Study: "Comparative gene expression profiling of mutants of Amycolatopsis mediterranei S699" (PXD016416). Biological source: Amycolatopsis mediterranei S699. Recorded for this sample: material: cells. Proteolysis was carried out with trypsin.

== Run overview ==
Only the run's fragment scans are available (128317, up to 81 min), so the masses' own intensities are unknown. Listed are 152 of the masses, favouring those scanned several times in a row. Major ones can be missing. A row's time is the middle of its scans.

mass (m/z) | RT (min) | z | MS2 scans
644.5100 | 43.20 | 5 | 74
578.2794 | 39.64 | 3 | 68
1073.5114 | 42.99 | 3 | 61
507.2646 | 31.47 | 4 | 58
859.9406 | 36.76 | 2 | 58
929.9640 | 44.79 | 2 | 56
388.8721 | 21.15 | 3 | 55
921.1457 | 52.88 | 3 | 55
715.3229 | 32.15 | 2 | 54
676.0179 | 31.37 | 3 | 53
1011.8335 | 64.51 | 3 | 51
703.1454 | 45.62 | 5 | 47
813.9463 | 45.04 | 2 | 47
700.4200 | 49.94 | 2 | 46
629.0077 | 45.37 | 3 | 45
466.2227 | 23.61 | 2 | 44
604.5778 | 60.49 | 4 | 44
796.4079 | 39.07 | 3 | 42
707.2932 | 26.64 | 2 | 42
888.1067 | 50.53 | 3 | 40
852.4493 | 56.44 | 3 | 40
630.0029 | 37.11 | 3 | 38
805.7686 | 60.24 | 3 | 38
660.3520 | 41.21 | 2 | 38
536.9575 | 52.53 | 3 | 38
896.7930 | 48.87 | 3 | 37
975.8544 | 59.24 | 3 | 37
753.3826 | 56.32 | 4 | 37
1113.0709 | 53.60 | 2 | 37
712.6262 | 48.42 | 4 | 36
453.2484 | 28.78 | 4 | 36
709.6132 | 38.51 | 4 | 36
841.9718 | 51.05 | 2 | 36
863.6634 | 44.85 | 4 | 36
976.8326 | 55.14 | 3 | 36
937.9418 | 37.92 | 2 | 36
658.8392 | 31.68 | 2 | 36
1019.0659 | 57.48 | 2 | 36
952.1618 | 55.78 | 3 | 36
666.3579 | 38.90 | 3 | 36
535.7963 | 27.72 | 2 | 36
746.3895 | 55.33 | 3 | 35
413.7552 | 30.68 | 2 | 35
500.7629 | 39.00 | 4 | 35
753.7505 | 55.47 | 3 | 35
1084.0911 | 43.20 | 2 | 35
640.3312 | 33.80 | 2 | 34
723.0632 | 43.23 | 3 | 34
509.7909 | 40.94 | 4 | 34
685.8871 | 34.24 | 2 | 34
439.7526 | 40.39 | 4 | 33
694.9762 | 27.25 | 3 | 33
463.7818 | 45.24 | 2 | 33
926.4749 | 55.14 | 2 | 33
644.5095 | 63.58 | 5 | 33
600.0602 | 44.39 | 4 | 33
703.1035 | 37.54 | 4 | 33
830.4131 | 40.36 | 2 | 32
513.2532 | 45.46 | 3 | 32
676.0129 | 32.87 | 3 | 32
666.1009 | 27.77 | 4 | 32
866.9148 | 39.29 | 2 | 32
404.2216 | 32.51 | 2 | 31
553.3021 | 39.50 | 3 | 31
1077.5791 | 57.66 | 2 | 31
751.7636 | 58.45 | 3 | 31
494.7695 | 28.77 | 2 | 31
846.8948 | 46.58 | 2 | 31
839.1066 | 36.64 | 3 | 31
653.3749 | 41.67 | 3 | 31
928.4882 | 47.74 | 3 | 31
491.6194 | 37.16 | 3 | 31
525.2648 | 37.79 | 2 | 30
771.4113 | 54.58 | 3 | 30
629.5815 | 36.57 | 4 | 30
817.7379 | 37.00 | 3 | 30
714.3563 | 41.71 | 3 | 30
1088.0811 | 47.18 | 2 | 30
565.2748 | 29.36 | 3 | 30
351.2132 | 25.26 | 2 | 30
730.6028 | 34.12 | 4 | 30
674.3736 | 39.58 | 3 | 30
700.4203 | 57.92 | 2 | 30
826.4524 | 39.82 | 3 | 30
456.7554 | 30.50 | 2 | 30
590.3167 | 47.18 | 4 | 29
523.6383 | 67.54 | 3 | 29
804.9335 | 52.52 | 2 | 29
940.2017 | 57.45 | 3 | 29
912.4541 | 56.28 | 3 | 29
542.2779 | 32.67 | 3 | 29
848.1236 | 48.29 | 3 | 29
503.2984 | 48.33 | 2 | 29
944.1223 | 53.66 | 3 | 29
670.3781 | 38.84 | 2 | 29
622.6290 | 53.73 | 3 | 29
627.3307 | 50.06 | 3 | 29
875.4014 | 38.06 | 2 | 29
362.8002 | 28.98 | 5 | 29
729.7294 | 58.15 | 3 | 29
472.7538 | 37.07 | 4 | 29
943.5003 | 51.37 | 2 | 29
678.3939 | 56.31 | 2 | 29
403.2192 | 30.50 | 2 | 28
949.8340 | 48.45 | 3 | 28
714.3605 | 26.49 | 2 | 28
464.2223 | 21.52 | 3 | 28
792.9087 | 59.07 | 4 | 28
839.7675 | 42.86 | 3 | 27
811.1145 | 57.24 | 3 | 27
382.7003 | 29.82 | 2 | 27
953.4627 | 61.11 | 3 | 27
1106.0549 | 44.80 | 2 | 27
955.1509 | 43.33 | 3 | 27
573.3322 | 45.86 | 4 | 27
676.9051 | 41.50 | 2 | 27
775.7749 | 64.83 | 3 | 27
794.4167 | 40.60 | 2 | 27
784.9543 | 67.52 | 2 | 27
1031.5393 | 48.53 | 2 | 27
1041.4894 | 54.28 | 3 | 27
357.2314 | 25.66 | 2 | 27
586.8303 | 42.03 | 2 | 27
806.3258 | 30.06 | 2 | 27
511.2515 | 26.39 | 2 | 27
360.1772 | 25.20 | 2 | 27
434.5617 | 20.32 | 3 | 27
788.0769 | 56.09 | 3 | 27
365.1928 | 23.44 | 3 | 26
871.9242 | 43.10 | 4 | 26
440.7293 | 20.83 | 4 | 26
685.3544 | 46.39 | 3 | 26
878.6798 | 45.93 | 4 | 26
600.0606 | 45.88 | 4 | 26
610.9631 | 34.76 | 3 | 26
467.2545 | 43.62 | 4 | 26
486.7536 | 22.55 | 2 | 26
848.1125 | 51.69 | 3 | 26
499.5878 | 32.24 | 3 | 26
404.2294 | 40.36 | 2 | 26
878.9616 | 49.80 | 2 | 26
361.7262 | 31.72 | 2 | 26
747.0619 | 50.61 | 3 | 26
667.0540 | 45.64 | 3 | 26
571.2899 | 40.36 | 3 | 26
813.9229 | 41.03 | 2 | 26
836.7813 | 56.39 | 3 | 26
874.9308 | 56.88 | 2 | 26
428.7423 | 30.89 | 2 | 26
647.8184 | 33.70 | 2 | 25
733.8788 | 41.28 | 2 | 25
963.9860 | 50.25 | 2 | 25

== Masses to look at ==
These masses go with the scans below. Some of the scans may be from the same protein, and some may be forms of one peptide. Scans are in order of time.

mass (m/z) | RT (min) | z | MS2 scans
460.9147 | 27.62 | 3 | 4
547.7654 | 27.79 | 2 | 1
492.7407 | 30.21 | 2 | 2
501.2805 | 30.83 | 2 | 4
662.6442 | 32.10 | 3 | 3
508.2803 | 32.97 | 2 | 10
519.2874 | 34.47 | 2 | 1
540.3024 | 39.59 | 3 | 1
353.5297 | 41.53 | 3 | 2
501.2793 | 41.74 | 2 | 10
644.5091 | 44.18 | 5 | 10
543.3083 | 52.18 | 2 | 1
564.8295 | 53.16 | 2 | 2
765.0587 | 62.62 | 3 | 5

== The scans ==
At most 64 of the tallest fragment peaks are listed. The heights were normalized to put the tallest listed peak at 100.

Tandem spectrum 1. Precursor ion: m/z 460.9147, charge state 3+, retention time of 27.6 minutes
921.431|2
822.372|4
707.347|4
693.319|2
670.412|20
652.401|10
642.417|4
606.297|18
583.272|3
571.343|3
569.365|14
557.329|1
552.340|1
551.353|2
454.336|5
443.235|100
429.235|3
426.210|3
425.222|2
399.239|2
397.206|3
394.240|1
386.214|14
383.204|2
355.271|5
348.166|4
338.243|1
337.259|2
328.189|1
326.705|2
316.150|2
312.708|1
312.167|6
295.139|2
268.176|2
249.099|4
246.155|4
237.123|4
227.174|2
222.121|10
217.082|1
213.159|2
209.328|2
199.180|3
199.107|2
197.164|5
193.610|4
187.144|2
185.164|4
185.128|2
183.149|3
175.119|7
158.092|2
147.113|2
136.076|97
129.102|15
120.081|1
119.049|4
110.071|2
Top hit: unknown

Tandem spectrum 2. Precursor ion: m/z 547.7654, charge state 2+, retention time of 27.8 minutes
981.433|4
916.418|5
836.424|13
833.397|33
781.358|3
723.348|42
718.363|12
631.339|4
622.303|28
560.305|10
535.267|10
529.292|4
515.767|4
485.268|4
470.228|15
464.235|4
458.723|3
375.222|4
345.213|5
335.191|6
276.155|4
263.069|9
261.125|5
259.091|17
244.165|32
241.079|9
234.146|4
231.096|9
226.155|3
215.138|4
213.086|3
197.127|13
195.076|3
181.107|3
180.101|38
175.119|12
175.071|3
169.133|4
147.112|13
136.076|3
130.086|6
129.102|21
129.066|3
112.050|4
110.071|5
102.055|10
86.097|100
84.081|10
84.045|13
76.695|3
Top hit: EEITSAETSK
Confidence in the match: almost certain
Other contenders: nothing close
Ions assigned: 84.045 (imm(E-H2O)), 84.081 (imm(K-NH3)), 86.097 (imm(L/I)), 102.055 (a1), 129.102 (y1-H2O), 130.086 (y1-NH3), 147.112 (y1), 197.127 (IT-H2O internal), 215.138 (IT internal), 231.096 (a2), 234.146 (y2), 241.079 (b2-H2O), 259.091 (b2), 335.191 (y3), 464.235 (y4), 535.267 (y5), 622.303 (y6), 723.348 (y7), 836.424 (y8)
Another precursor seems to contribute: IM[Oxidation]DSAGQVEK/2 at m/z 547.26, with 261.125 (b2), 276.155 (y2), 375.222 (y3), 560.305 (y5), 631.339 (y6), 833.397 (y8)

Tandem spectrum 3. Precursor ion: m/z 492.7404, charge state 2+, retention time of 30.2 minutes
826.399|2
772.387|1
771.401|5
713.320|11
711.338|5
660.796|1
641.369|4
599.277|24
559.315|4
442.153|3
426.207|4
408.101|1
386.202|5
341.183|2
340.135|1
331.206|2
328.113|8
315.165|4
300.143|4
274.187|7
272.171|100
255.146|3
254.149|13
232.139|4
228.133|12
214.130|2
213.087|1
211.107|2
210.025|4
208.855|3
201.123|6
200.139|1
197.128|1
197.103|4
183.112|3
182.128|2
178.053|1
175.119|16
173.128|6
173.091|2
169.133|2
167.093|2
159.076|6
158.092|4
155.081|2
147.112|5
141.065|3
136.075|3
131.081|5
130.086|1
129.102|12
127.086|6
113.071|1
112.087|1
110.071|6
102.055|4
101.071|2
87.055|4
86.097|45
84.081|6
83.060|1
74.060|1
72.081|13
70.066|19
Top hit: ASLNPDDPR
Confidence in the match: almost certain
Other contenders: nothing close
Ions assigned: 70.066 (imm(P)), 86.097 (imm(L/I)), 87.055 (imm(N)), 112.087 (imm(R-NH3)), 131.081 (a2), 141.065 (b2-H2O), 158.092 (y1-NH3), 159.076 (b2), 173.128 (SL-CO internal), 175.119 (y1), 183.112 (SL-H2O internal), 200.139 (LN-CO internal), 201.123 (SL internal), 213.087 (PD internal), 228.133 (LN internal), 254.149 (b3-H2O), 255.146 (y2-NH3), 272.171 (y2), 300.143 (y5^2), 315.165 (SLN internal), 328.113 (PDD internal), 386.202 (b4), 442.153 (NPDD internal), 599.277 (y5), 826.399 (y7)

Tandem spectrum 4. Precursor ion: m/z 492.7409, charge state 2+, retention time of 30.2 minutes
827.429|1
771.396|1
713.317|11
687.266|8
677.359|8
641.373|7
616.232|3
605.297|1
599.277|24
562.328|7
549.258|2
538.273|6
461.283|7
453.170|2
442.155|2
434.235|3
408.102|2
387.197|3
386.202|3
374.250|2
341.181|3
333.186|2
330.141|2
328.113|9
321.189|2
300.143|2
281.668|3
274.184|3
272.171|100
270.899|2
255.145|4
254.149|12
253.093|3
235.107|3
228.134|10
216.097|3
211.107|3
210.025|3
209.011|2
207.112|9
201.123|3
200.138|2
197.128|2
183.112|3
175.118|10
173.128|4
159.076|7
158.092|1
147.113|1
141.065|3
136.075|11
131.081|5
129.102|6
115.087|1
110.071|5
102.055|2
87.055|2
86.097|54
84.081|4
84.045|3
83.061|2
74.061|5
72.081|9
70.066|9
The same precursor as scan 3 and at about the same time. Shared peaks include scan 3's b2, b4, y1, y2, y5 and y5^2.
Top hit: ASLNPDDPR
Confidence in the match: almost certain
Other contenders: nothing close
Ions assigned: 70.066 (imm(P)), 86.097 (imm(L/I)), 87.055 (imm(N)), 131.081 (a2), 141.065 (b2-H2O), 158.092 (y1-NH3), 159.076 (b2), 173.128 (SL-CO internal), 175.118 (y1), 183.112 (SL-H2O internal), 200.138 (LN-CO internal), 201.123 (SL internal), 228.134 (LN internal), 254.149 (b3-H2O), 255.145 (y2-NH3), 272.171 (y2), 300.143 (y5^2), 328.113 (PDD internal), 386.202 (b4), 387.197 (y3), 442.155 (NPDD internal), 599.277 (y5)

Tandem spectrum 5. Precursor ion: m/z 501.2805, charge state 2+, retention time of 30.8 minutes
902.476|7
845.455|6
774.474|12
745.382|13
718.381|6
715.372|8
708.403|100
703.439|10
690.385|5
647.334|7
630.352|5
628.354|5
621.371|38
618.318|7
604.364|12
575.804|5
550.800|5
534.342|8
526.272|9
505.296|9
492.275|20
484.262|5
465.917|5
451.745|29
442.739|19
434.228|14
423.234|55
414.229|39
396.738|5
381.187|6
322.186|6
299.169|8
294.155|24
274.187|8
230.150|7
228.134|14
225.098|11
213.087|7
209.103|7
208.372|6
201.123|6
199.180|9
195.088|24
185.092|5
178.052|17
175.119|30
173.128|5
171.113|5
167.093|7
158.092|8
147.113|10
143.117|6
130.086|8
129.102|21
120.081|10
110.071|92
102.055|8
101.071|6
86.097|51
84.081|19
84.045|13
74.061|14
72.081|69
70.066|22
Top hit: VGHSSLVFR
Confidence in the match: almost certain
Other contenders: nothing close
Ions assigned: 72.081 (imm(V)), 86.097 (imm(L/I)), 110.071 (imm(H)), 120.081 (imm(F)), 129.102 (a2), 158.092 (y1-NH3), 167.093 (GH-CO internal), 173.128 (SL-CO internal), 175.119 (y1), 195.088 (GH internal), 201.123 (SL internal), 225.098 (HS internal), 294.155 (b3), 322.186 (y2), 381.187 (b4), 423.234 (y7^2), 442.739 (y8-H2O^2), 451.745 (y8^2), 492.275 (precursor-H2O^2), 534.342 (y4), 621.371 (y5), 708.403 (y6), 845.455 (y7), 902.476 (y8)

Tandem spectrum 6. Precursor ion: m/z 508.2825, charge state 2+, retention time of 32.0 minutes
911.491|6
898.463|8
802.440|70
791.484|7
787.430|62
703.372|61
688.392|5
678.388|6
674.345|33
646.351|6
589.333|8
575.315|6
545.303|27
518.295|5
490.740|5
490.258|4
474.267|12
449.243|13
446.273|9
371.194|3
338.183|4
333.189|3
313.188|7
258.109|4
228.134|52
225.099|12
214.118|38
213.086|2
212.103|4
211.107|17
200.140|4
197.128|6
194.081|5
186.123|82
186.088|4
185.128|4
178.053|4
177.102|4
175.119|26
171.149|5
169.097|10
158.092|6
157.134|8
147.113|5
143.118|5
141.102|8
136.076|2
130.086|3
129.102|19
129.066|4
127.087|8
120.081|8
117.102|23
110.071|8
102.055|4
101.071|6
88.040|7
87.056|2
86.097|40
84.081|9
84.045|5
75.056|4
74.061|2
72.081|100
Top hit: NVVGAELASR
Confidence in the match: almost certain
Other contenders: nothing close
Ions assigned: 72.081 (imm(V)), 84.045 (imm(E-H2O)), 86.097 (imm(L/I)), 87.056 (a1), 101.071 (GA-CO internal), 102.055 (imm(E)), 129.066 (GA internal), 157.134 (LA-CO internal), 158.092 (y1-NH3), 175.119 (y1), 185.128 (LA internal), 186.123 (a2), 214.118 (b2), 228.134 (VGA internal), 258.109 (GAE internal), 313.188 (b3), 333.189 (y3), 371.194 (GAEL internal), 446.273 (y4), 575.315 (y5), 646.351 (y6), 703.372 (y7), 802.440 (y8)

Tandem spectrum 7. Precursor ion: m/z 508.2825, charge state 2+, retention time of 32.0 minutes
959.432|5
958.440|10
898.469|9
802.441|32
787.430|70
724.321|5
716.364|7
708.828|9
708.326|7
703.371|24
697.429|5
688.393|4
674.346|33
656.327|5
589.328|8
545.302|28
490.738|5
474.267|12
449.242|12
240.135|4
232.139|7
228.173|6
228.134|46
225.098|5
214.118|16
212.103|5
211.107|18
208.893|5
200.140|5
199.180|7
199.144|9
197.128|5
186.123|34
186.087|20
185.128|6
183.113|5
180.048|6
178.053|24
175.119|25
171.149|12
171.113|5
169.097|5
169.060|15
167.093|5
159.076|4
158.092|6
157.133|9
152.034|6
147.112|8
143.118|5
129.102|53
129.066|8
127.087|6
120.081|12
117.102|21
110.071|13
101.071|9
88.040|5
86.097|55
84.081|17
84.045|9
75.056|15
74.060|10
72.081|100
Top hit: VQIEAGIER isolated at M+1
Confidence in the match: highly likely
Other contenders: nothing close
Ions assigned: 72.081 (imm(V)), 84.045 (imm(E-H2O)), 86.097 (imm(L/I)), 101.071 (imm(Q)), 129.066 (AG internal), 143.118 (GI-CO internal), 158.092 (y1-NH3), 171.113 (GI internal), 175.119 (y1), 200.140 (a2), 211.107 (b2-NH3), 228.134 (b2), 449.242 (y8-H2O^2), 474.267 (y4), 545.302 (y5), 674.346 (y6), 787.430 (y7), 898.469 (y8-NH3)

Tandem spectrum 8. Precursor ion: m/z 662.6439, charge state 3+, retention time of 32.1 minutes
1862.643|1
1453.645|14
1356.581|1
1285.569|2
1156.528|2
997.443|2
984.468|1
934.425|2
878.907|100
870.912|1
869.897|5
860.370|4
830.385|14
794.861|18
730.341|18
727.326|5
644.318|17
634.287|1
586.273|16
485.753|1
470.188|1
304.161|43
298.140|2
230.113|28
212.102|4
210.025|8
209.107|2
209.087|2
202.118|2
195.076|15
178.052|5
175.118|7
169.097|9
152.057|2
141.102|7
Top hit: TQPAEGDSAIRPEASGDER
Confidence in the match: almost certain
Other contenders: nothing close
Ions assigned: 141.102 (PA-CO internal), 169.097 (PA internal), 175.118 (y1), 202.118 (a2), 212.102 (b2-H2O), 230.113 (b2), 298.140 (PAE internal), 304.161 (y2), 470.188 (PAEGD internal), 586.273 (y17^3), 644.318 (y12^2), 730.341 (y14^2), 794.861 (y15^2), 830.385 (y16^2), 860.370 (y8), 869.897 (y17-H2O^2), 878.907 (y17^2), 934.425 (y18-NH3^2)

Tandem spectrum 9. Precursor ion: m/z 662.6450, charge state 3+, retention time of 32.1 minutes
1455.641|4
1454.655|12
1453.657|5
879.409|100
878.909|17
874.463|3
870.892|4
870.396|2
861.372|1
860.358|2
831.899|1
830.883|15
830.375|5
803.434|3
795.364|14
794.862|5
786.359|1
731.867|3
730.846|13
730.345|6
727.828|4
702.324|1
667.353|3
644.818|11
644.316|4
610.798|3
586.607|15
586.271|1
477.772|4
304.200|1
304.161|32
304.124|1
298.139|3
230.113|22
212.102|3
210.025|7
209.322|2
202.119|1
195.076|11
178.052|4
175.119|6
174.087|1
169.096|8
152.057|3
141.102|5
Same precursor as scan 8 and at about the same time. The peaks in common include scan 8's y1, y2, y12^2, y14^2, y15^2, y16^2, y17^2 and y17^3.
Top hit: TQPAEGDSAIRPEASGDER
Confidence in the match: highly likely
Other contenders: nothing close
Ions assigned: 175.119 (y1), 202.119 (a2), 212.102 (b2-H2O), 230.113 (b2), 298.139 (PAE internal), 304.161 (y2), 586.271 (y17^3), 644.316 (y12^2), 730.345 (y14^2), 794.862 (y15^2), 830.375 (y16^2), 870.396 (y17-NH3^2), 870.892 (y17-NH3^2 isotope), 878.909 (y17^2)

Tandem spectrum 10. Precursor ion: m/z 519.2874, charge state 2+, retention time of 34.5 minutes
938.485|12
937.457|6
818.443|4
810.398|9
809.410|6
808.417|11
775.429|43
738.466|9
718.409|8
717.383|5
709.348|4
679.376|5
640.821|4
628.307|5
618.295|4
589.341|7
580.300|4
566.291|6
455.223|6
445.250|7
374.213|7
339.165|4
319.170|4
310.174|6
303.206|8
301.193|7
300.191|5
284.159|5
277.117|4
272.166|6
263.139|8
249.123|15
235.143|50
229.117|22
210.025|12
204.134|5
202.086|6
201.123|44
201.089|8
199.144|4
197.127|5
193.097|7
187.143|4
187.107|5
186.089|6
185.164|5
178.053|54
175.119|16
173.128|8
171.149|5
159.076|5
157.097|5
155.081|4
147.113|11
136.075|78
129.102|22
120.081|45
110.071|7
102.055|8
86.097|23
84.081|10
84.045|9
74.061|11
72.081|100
Top hit: VYGGATSVVGK
Confidence in the match: almost certain
Other contenders: nothing close
Ions assigned: 72.081 (imm(V)), 74.061 (imm(T)), 84.081 (imm(K-NH3)), 129.102 (y1-H2O), 136.075 (imm(Y)), 147.113 (y1), 186.089 (GGA internal), 187.107 (y2-NH3), 204.134 (y2), 235.143 (a2), 263.139 (b2), 303.206 (y3), 718.409 (y8), 775.429 (y9), 938.485 (y10)

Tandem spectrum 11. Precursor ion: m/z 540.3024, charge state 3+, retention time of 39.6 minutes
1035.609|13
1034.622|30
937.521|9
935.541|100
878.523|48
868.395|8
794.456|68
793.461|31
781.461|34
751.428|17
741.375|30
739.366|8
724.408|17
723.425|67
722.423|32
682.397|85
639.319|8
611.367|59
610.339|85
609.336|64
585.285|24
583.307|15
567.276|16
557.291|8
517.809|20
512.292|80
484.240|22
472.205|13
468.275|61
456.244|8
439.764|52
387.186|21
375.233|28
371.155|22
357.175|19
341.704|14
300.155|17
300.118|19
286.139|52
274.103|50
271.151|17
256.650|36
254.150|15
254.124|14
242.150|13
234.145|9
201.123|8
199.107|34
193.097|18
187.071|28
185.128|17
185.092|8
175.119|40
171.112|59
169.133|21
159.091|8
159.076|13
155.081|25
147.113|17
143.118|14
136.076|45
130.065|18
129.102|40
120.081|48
Top hit: TPSDALVGPVAVHSLR
Confidence in the match: almost certain
Other contenders: nothing close
Ions assigned: 155.081 (GP internal), 159.076 (DA-CO internal), 171.112 (a2), 175.119 (y1), 185.092 (PS internal), 185.128 (AL internal), 187.071 (DA internal), 199.107 (b2), 201.123 (SL internal), 254.150 (VGP internal), 256.650 (y4^2), 274.103 (SDA internal), 286.139 (b3), 300.118 (PSD internal), 300.155 (DAL internal), 341.704 (y6^2), 371.155 (PSDA internal), 375.233 (y3), 387.186 (SDAL internal), 439.764 (y8^2), 468.275 (y9^2), 472.205 (b5), 484.240 (PSDAL internal), 512.292 (y4), 517.809 (y10^2), 557.291 (a6), 567.276 (b6-H2O), 583.307 (PSDALV internal), 585.285 (b6), 611.367 (y5), 682.397 (y6), 741.375 (b8), 781.461 (y7), 878.523 (y8), 935.541 (y9), 1034.622 (y10)

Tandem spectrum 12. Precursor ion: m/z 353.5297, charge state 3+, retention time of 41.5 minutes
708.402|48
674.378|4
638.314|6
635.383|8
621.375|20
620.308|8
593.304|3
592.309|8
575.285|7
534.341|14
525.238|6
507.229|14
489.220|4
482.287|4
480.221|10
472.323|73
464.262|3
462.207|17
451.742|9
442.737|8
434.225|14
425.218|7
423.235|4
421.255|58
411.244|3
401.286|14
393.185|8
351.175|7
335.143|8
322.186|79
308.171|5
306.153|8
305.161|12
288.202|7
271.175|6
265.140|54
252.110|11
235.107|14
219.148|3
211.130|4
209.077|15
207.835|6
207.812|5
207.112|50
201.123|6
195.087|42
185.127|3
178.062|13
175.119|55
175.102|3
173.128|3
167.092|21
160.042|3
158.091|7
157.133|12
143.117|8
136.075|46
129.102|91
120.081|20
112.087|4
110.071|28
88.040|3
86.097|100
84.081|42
Compared with scan 5, this peptide measures about 57.02 Da heavier. The peaks in common include scan 5's y1, y2, y4, y5, y6, y7^2 and y8^2. Moved by the same mass: that scan's b3 to 351.175.
Top hit: [Carbamidomethyl]-VGHSSLVFR
Confidence in the match: more likely than not
Other contenders: VGH[Carbamidomethyl]SSLVFR (less likely)
Ions assigned (best match): 86.097 (imm(L/I)), 110.071 (imm(H)), 112.087 (imm(R-NH3)), 120.081 (imm(F)), 129.102 (a1), 158.091 (y1-NH3), 167.092 (GH-CO internal), 173.128 (SL-CO internal), 175.119 (y1), 195.087 (GH internal), 201.123 (SL internal), 211.130 (y3^2), 305.161 (y2-NH3), 322.186 (y2), 351.175 (b3), 421.255 (y3), 423.235 (y7^2), 442.737 (b8^2), 451.742 (y8^2), 507.229 (b5-H2O), 525.238 (b5), 534.341 (y4), 620.308 (b6-H2O), 621.375 (y5), 638.314 (b6), 708.402 (y6)

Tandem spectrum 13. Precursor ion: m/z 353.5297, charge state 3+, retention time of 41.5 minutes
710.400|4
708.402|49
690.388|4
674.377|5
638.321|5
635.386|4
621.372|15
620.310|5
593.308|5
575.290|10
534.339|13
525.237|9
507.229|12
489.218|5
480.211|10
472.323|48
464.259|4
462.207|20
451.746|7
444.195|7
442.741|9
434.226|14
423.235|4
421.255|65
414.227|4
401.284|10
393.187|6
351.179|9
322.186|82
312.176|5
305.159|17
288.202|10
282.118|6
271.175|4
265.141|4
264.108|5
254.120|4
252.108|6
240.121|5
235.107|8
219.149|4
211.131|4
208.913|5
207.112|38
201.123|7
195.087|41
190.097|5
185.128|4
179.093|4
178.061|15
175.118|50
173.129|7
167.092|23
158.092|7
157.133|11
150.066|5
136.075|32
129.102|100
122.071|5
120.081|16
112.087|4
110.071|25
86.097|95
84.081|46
Compared with scan 5, this peptide measures about 57.02 Da heavier. The peaks in common include scan 5's y1, y2, y4, y5, y6, y7^2 and y8^2. Moved by the same mass: that scan's b3 to 351.179.
Top hit: [Carbamidomethyl]-VGHSSLVFR
Confidence in the match: more likely than not
Other contenders: VGH[Carbamidomethyl]SSLVFR (less likely)
Ions assigned (best match): 86.097 (imm(L/I)), 110.071 (imm(H)), 112.087 (imm(R-NH3)), 120.081 (imm(F)), 129.102 (a1), 158.092 (y1-NH3), 167.092 (GH-CO internal), 173.129 (SL-CO internal), 175.118 (y1), 195.087 (GH internal), 201.123 (SL internal), 211.131 (y3^2), 254.120 (b5-H2O^2), 264.108 (GHS-H2O internal), 282.118 (GHS internal), 305.159 (y2-NH3), 322.186 (y2), 351.179 (b3), 414.227 (y7-H2O^2), 421.255 (y3), 423.235 (y7^2), 451.746 (y8^2), 507.229 (b5-H2O), 525.237 (b5), 534.339 (y4), 620.310 (b6-H2O), 621.372 (y5), 638.321 (b6), 690.388 (y6-H2O), 708.402 (y6)

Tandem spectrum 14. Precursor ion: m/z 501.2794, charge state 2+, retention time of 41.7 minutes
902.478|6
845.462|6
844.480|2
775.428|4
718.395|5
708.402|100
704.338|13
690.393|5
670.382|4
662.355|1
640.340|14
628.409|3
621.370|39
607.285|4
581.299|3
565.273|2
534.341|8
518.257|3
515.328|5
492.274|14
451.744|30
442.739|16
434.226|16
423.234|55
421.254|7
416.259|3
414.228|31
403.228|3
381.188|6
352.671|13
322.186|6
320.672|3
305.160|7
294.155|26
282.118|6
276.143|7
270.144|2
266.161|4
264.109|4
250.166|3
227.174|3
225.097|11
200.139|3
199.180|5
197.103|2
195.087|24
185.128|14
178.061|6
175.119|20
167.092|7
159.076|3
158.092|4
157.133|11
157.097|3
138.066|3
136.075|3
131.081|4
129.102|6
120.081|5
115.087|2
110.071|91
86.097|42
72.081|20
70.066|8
Same precursor as scan 5, but 11 min later. The peaks in common include that scan's y2, y4, y5, y6, y7, y7^2, y8 and y8^2.
Top hit: VGHSSLVFR
Confidence in the match: almost certain
Other contenders: nothing close
Ions assigned: 72.081 (imm(V)), 86.097 (imm(L/I)), 110.071 (imm(H)), 120.081 (imm(F)), 129.102 (a2), 157.097 (b2), 158.092 (y1-NH3), 167.092 (GH-CO internal), 175.119 (y1), 195.087 (GH internal), 197.103 (HS-CO internal), 225.097 (HS internal), 264.109 (GHS-H2O internal), 266.161 (a3), 276.143 (b3-H2O), 282.118 (GHS internal), 294.155 (b3), 305.160 (y2-NH3), 322.186 (y2), 381.188 (b4), 421.254 (y3), 423.234 (y7^2), 442.739 (y8-H2O^2), 451.744 (y8^2), 492.274 (precursor-H2O^2), 534.341 (y4), 581.299 (b6), 621.370 (y5), 662.355 (b7-H2O), 690.393 (y6-H2O), 708.402 (y6), 845.462 (y7), 902.478 (y8)

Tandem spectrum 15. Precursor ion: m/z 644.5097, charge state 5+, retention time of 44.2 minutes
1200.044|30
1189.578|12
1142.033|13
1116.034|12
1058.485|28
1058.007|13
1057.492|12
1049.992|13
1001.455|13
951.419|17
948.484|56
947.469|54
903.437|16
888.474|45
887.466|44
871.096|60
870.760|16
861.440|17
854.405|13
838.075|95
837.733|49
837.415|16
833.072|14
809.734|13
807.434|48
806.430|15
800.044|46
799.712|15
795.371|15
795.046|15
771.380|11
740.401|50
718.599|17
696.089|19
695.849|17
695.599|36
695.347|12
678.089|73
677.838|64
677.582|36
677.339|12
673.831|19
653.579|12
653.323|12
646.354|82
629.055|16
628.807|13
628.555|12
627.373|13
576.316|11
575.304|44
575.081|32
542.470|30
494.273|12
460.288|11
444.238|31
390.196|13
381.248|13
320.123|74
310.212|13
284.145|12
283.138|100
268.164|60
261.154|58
Top hit: unidentified

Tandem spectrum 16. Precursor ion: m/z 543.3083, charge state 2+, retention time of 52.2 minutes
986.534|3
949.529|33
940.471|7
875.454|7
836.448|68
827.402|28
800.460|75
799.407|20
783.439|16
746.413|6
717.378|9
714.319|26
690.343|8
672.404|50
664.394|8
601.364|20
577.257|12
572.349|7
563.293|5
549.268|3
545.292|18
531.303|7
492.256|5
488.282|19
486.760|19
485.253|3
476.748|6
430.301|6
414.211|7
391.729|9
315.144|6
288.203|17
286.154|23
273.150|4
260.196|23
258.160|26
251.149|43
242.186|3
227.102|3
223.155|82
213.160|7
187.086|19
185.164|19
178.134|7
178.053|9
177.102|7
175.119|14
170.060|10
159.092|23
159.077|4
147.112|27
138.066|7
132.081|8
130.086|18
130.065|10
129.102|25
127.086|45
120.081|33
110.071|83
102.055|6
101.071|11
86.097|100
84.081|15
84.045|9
Top hit: VWQAIAEIR
Confidence in the match: almost certain
Other contenders: nothing close
Ions assigned: 84.045 (imm(E-H2O)), 86.097 (imm(L/I)), 101.071 (imm(Q)), 102.055 (imm(E)), 159.092 (imm(W)), 175.119 (y1), 258.160 (a2), 286.154 (b2), 288.203 (y2), 391.729 (y7-H2O^2), 414.211 (b3), 485.253 (b4), 488.282 (y4), 601.364 (y5), 672.404 (y6), 783.439 (y7-NH3), 800.460 (y7), 986.534 (y8)

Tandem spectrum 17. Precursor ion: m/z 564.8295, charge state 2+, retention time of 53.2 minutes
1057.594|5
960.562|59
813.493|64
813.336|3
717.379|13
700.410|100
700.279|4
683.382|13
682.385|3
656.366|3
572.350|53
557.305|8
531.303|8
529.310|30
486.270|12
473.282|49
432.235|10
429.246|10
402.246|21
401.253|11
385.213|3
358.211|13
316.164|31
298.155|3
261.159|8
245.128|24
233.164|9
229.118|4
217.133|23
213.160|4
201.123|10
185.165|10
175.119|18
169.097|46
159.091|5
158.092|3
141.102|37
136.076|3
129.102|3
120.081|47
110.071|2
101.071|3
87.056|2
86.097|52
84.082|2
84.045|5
Top hit: APFLQVAGGLR
Confidence in the match: almost certain
Other contenders: nothing close
Ions assigned: 84.045 (imm(Q-NH3)), 86.097 (imm(L/I)), 101.071 (imm(Q)), 120.081 (imm(F)), 141.102 (a2), 158.092 (y1-NH3), 169.097 (b2), 175.119 (y1), 217.133 (PF-CO internal), 233.164 (FL-CO internal), 245.128 (PF internal), 261.159 (FL internal), 298.155 (b3-H2O), 316.164 (b3), 358.211 (PFL internal), 385.213 (y4-NH3), 401.253 (a4), 402.246 (y4), 429.246 (b4), 473.282 (y5), 486.270 (PFLQ internal), 529.310 (y10^2), 557.305 (b5), 572.350 (y6), 656.366 (b6), 683.382 (y7-NH3), 700.410 (y7), 813.493 (y8), 960.562 (y9)

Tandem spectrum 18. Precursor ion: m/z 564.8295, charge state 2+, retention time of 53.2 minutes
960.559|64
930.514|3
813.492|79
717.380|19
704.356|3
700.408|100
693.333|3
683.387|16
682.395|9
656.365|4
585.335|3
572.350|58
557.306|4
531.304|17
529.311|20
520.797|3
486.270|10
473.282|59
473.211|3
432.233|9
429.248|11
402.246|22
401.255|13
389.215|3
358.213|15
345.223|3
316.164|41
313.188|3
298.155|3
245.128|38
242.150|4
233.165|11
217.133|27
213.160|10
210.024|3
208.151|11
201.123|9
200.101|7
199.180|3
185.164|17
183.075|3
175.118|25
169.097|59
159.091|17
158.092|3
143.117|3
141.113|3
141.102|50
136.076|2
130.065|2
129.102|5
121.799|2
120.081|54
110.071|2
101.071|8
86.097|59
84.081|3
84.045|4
The same precursor as scan 17 and at about the same time. Recurring here: scan 17's y1, y4, y5, y6, y7, y8, y9 and y10^2.
Top hit: APFLQVAGGLR
Confidence in the match: almost certain
Other contenders: nothing close
Ions assigned: 84.045 (imm(Q-NH3)), 86.097 (imm(L/I)), 101.071 (imm(Q)), 120.081 (imm(F)), 141.102 (a2), 158.092 (y1-NH3), 169.097 (b2), 175.118 (y1), 217.133 (PF-CO internal), 242.150 (LQ internal), 245.128 (PF internal), 298.155 (b3-H2O), 316.164 (b3), 345.223 (y3), 358.213 (PFL internal), 389.215 (FLQ internal), 401.255 (a4), 402.246 (y4), 429.248 (b4), 473.282 (y5), 486.270 (PFLQ internal), 520.797 (y10-NH3^2), 529.311 (y10^2), 557.306 (b5), 572.350 (y6), 585.335 (PFLQV internal), 683.387 (y7-NH3), 700.408 (y7), 813.492 (y8), 960.559 (y9)

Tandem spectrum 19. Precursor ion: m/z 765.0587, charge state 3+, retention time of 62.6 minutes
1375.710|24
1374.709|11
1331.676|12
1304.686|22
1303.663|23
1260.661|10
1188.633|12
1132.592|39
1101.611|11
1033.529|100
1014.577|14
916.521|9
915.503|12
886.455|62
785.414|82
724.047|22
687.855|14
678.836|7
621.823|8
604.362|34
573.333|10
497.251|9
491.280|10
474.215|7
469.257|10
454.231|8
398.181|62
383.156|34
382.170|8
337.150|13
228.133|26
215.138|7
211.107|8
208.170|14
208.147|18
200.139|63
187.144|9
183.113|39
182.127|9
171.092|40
Top hit: no peptide assigned

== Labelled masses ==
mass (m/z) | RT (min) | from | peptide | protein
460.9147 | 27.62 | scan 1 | unlabelled | -
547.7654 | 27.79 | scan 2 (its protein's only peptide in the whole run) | EEITSAETSK | Uncharacterized protein (A0A9R0P2J5) (rests on one peptide)
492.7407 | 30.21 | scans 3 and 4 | ASLNPDDPR | GntR family transcriptional regulator (A0A9R0UDZ6)
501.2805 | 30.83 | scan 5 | VGHSSLVFR | FHA domain-containing protein (A0A9R0NQ35)
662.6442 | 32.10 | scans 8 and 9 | TQPAEGDSAIRPEASGDER | GntR family transcriptional regulator (A0A9R0UDZ6)
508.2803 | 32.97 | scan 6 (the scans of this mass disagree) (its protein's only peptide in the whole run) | NVVGAELASR | Short-chain dehydrogenase/reductase (A0A9R0U888) (rests on one peptide)
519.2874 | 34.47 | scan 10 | VYGGATSVVGK | DeoR family transcriptional regulator (A0A9R0UDJ2)
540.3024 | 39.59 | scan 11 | TPSDALVGPVAVHSLR | DeoR family transcriptional regulator (A0A9R0UDJ2)
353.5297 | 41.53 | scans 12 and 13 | [Carbamidomethyl]-VGHSSLVFR (site uncertain) | FHA domain-containing protein (A0A9R0NQ35)
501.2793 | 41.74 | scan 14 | VGHSSLVFR | FHA domain-containing protein (A0A9R0NQ35)
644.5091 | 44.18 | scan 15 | unlabelled | -
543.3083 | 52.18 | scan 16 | VWQAIAEIR | GntR family transcriptional regulator (A0A9R0UDZ6)
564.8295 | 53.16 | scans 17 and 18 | APFLQVAGGLR | GntR family transcriptional regulator (A0A9R0UDZ6)
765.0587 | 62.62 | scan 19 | unlabelled | -

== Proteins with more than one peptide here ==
- Scans 3, 4, 8, 9, 16, 17 and 18: 4 peptides of GntR family transcriptional regulator (RAM_45035, A0A9R0UDZ6). These scans cover residues 2-21 and 77-104 of its 117 residues.
- Scans 10 and 11: 2 peptides of DeoR family transcriptional regulator (RAM_42785, A0A9R0UDJ2). These scans cover residues 52-62 and 149-164 of its 266 residues.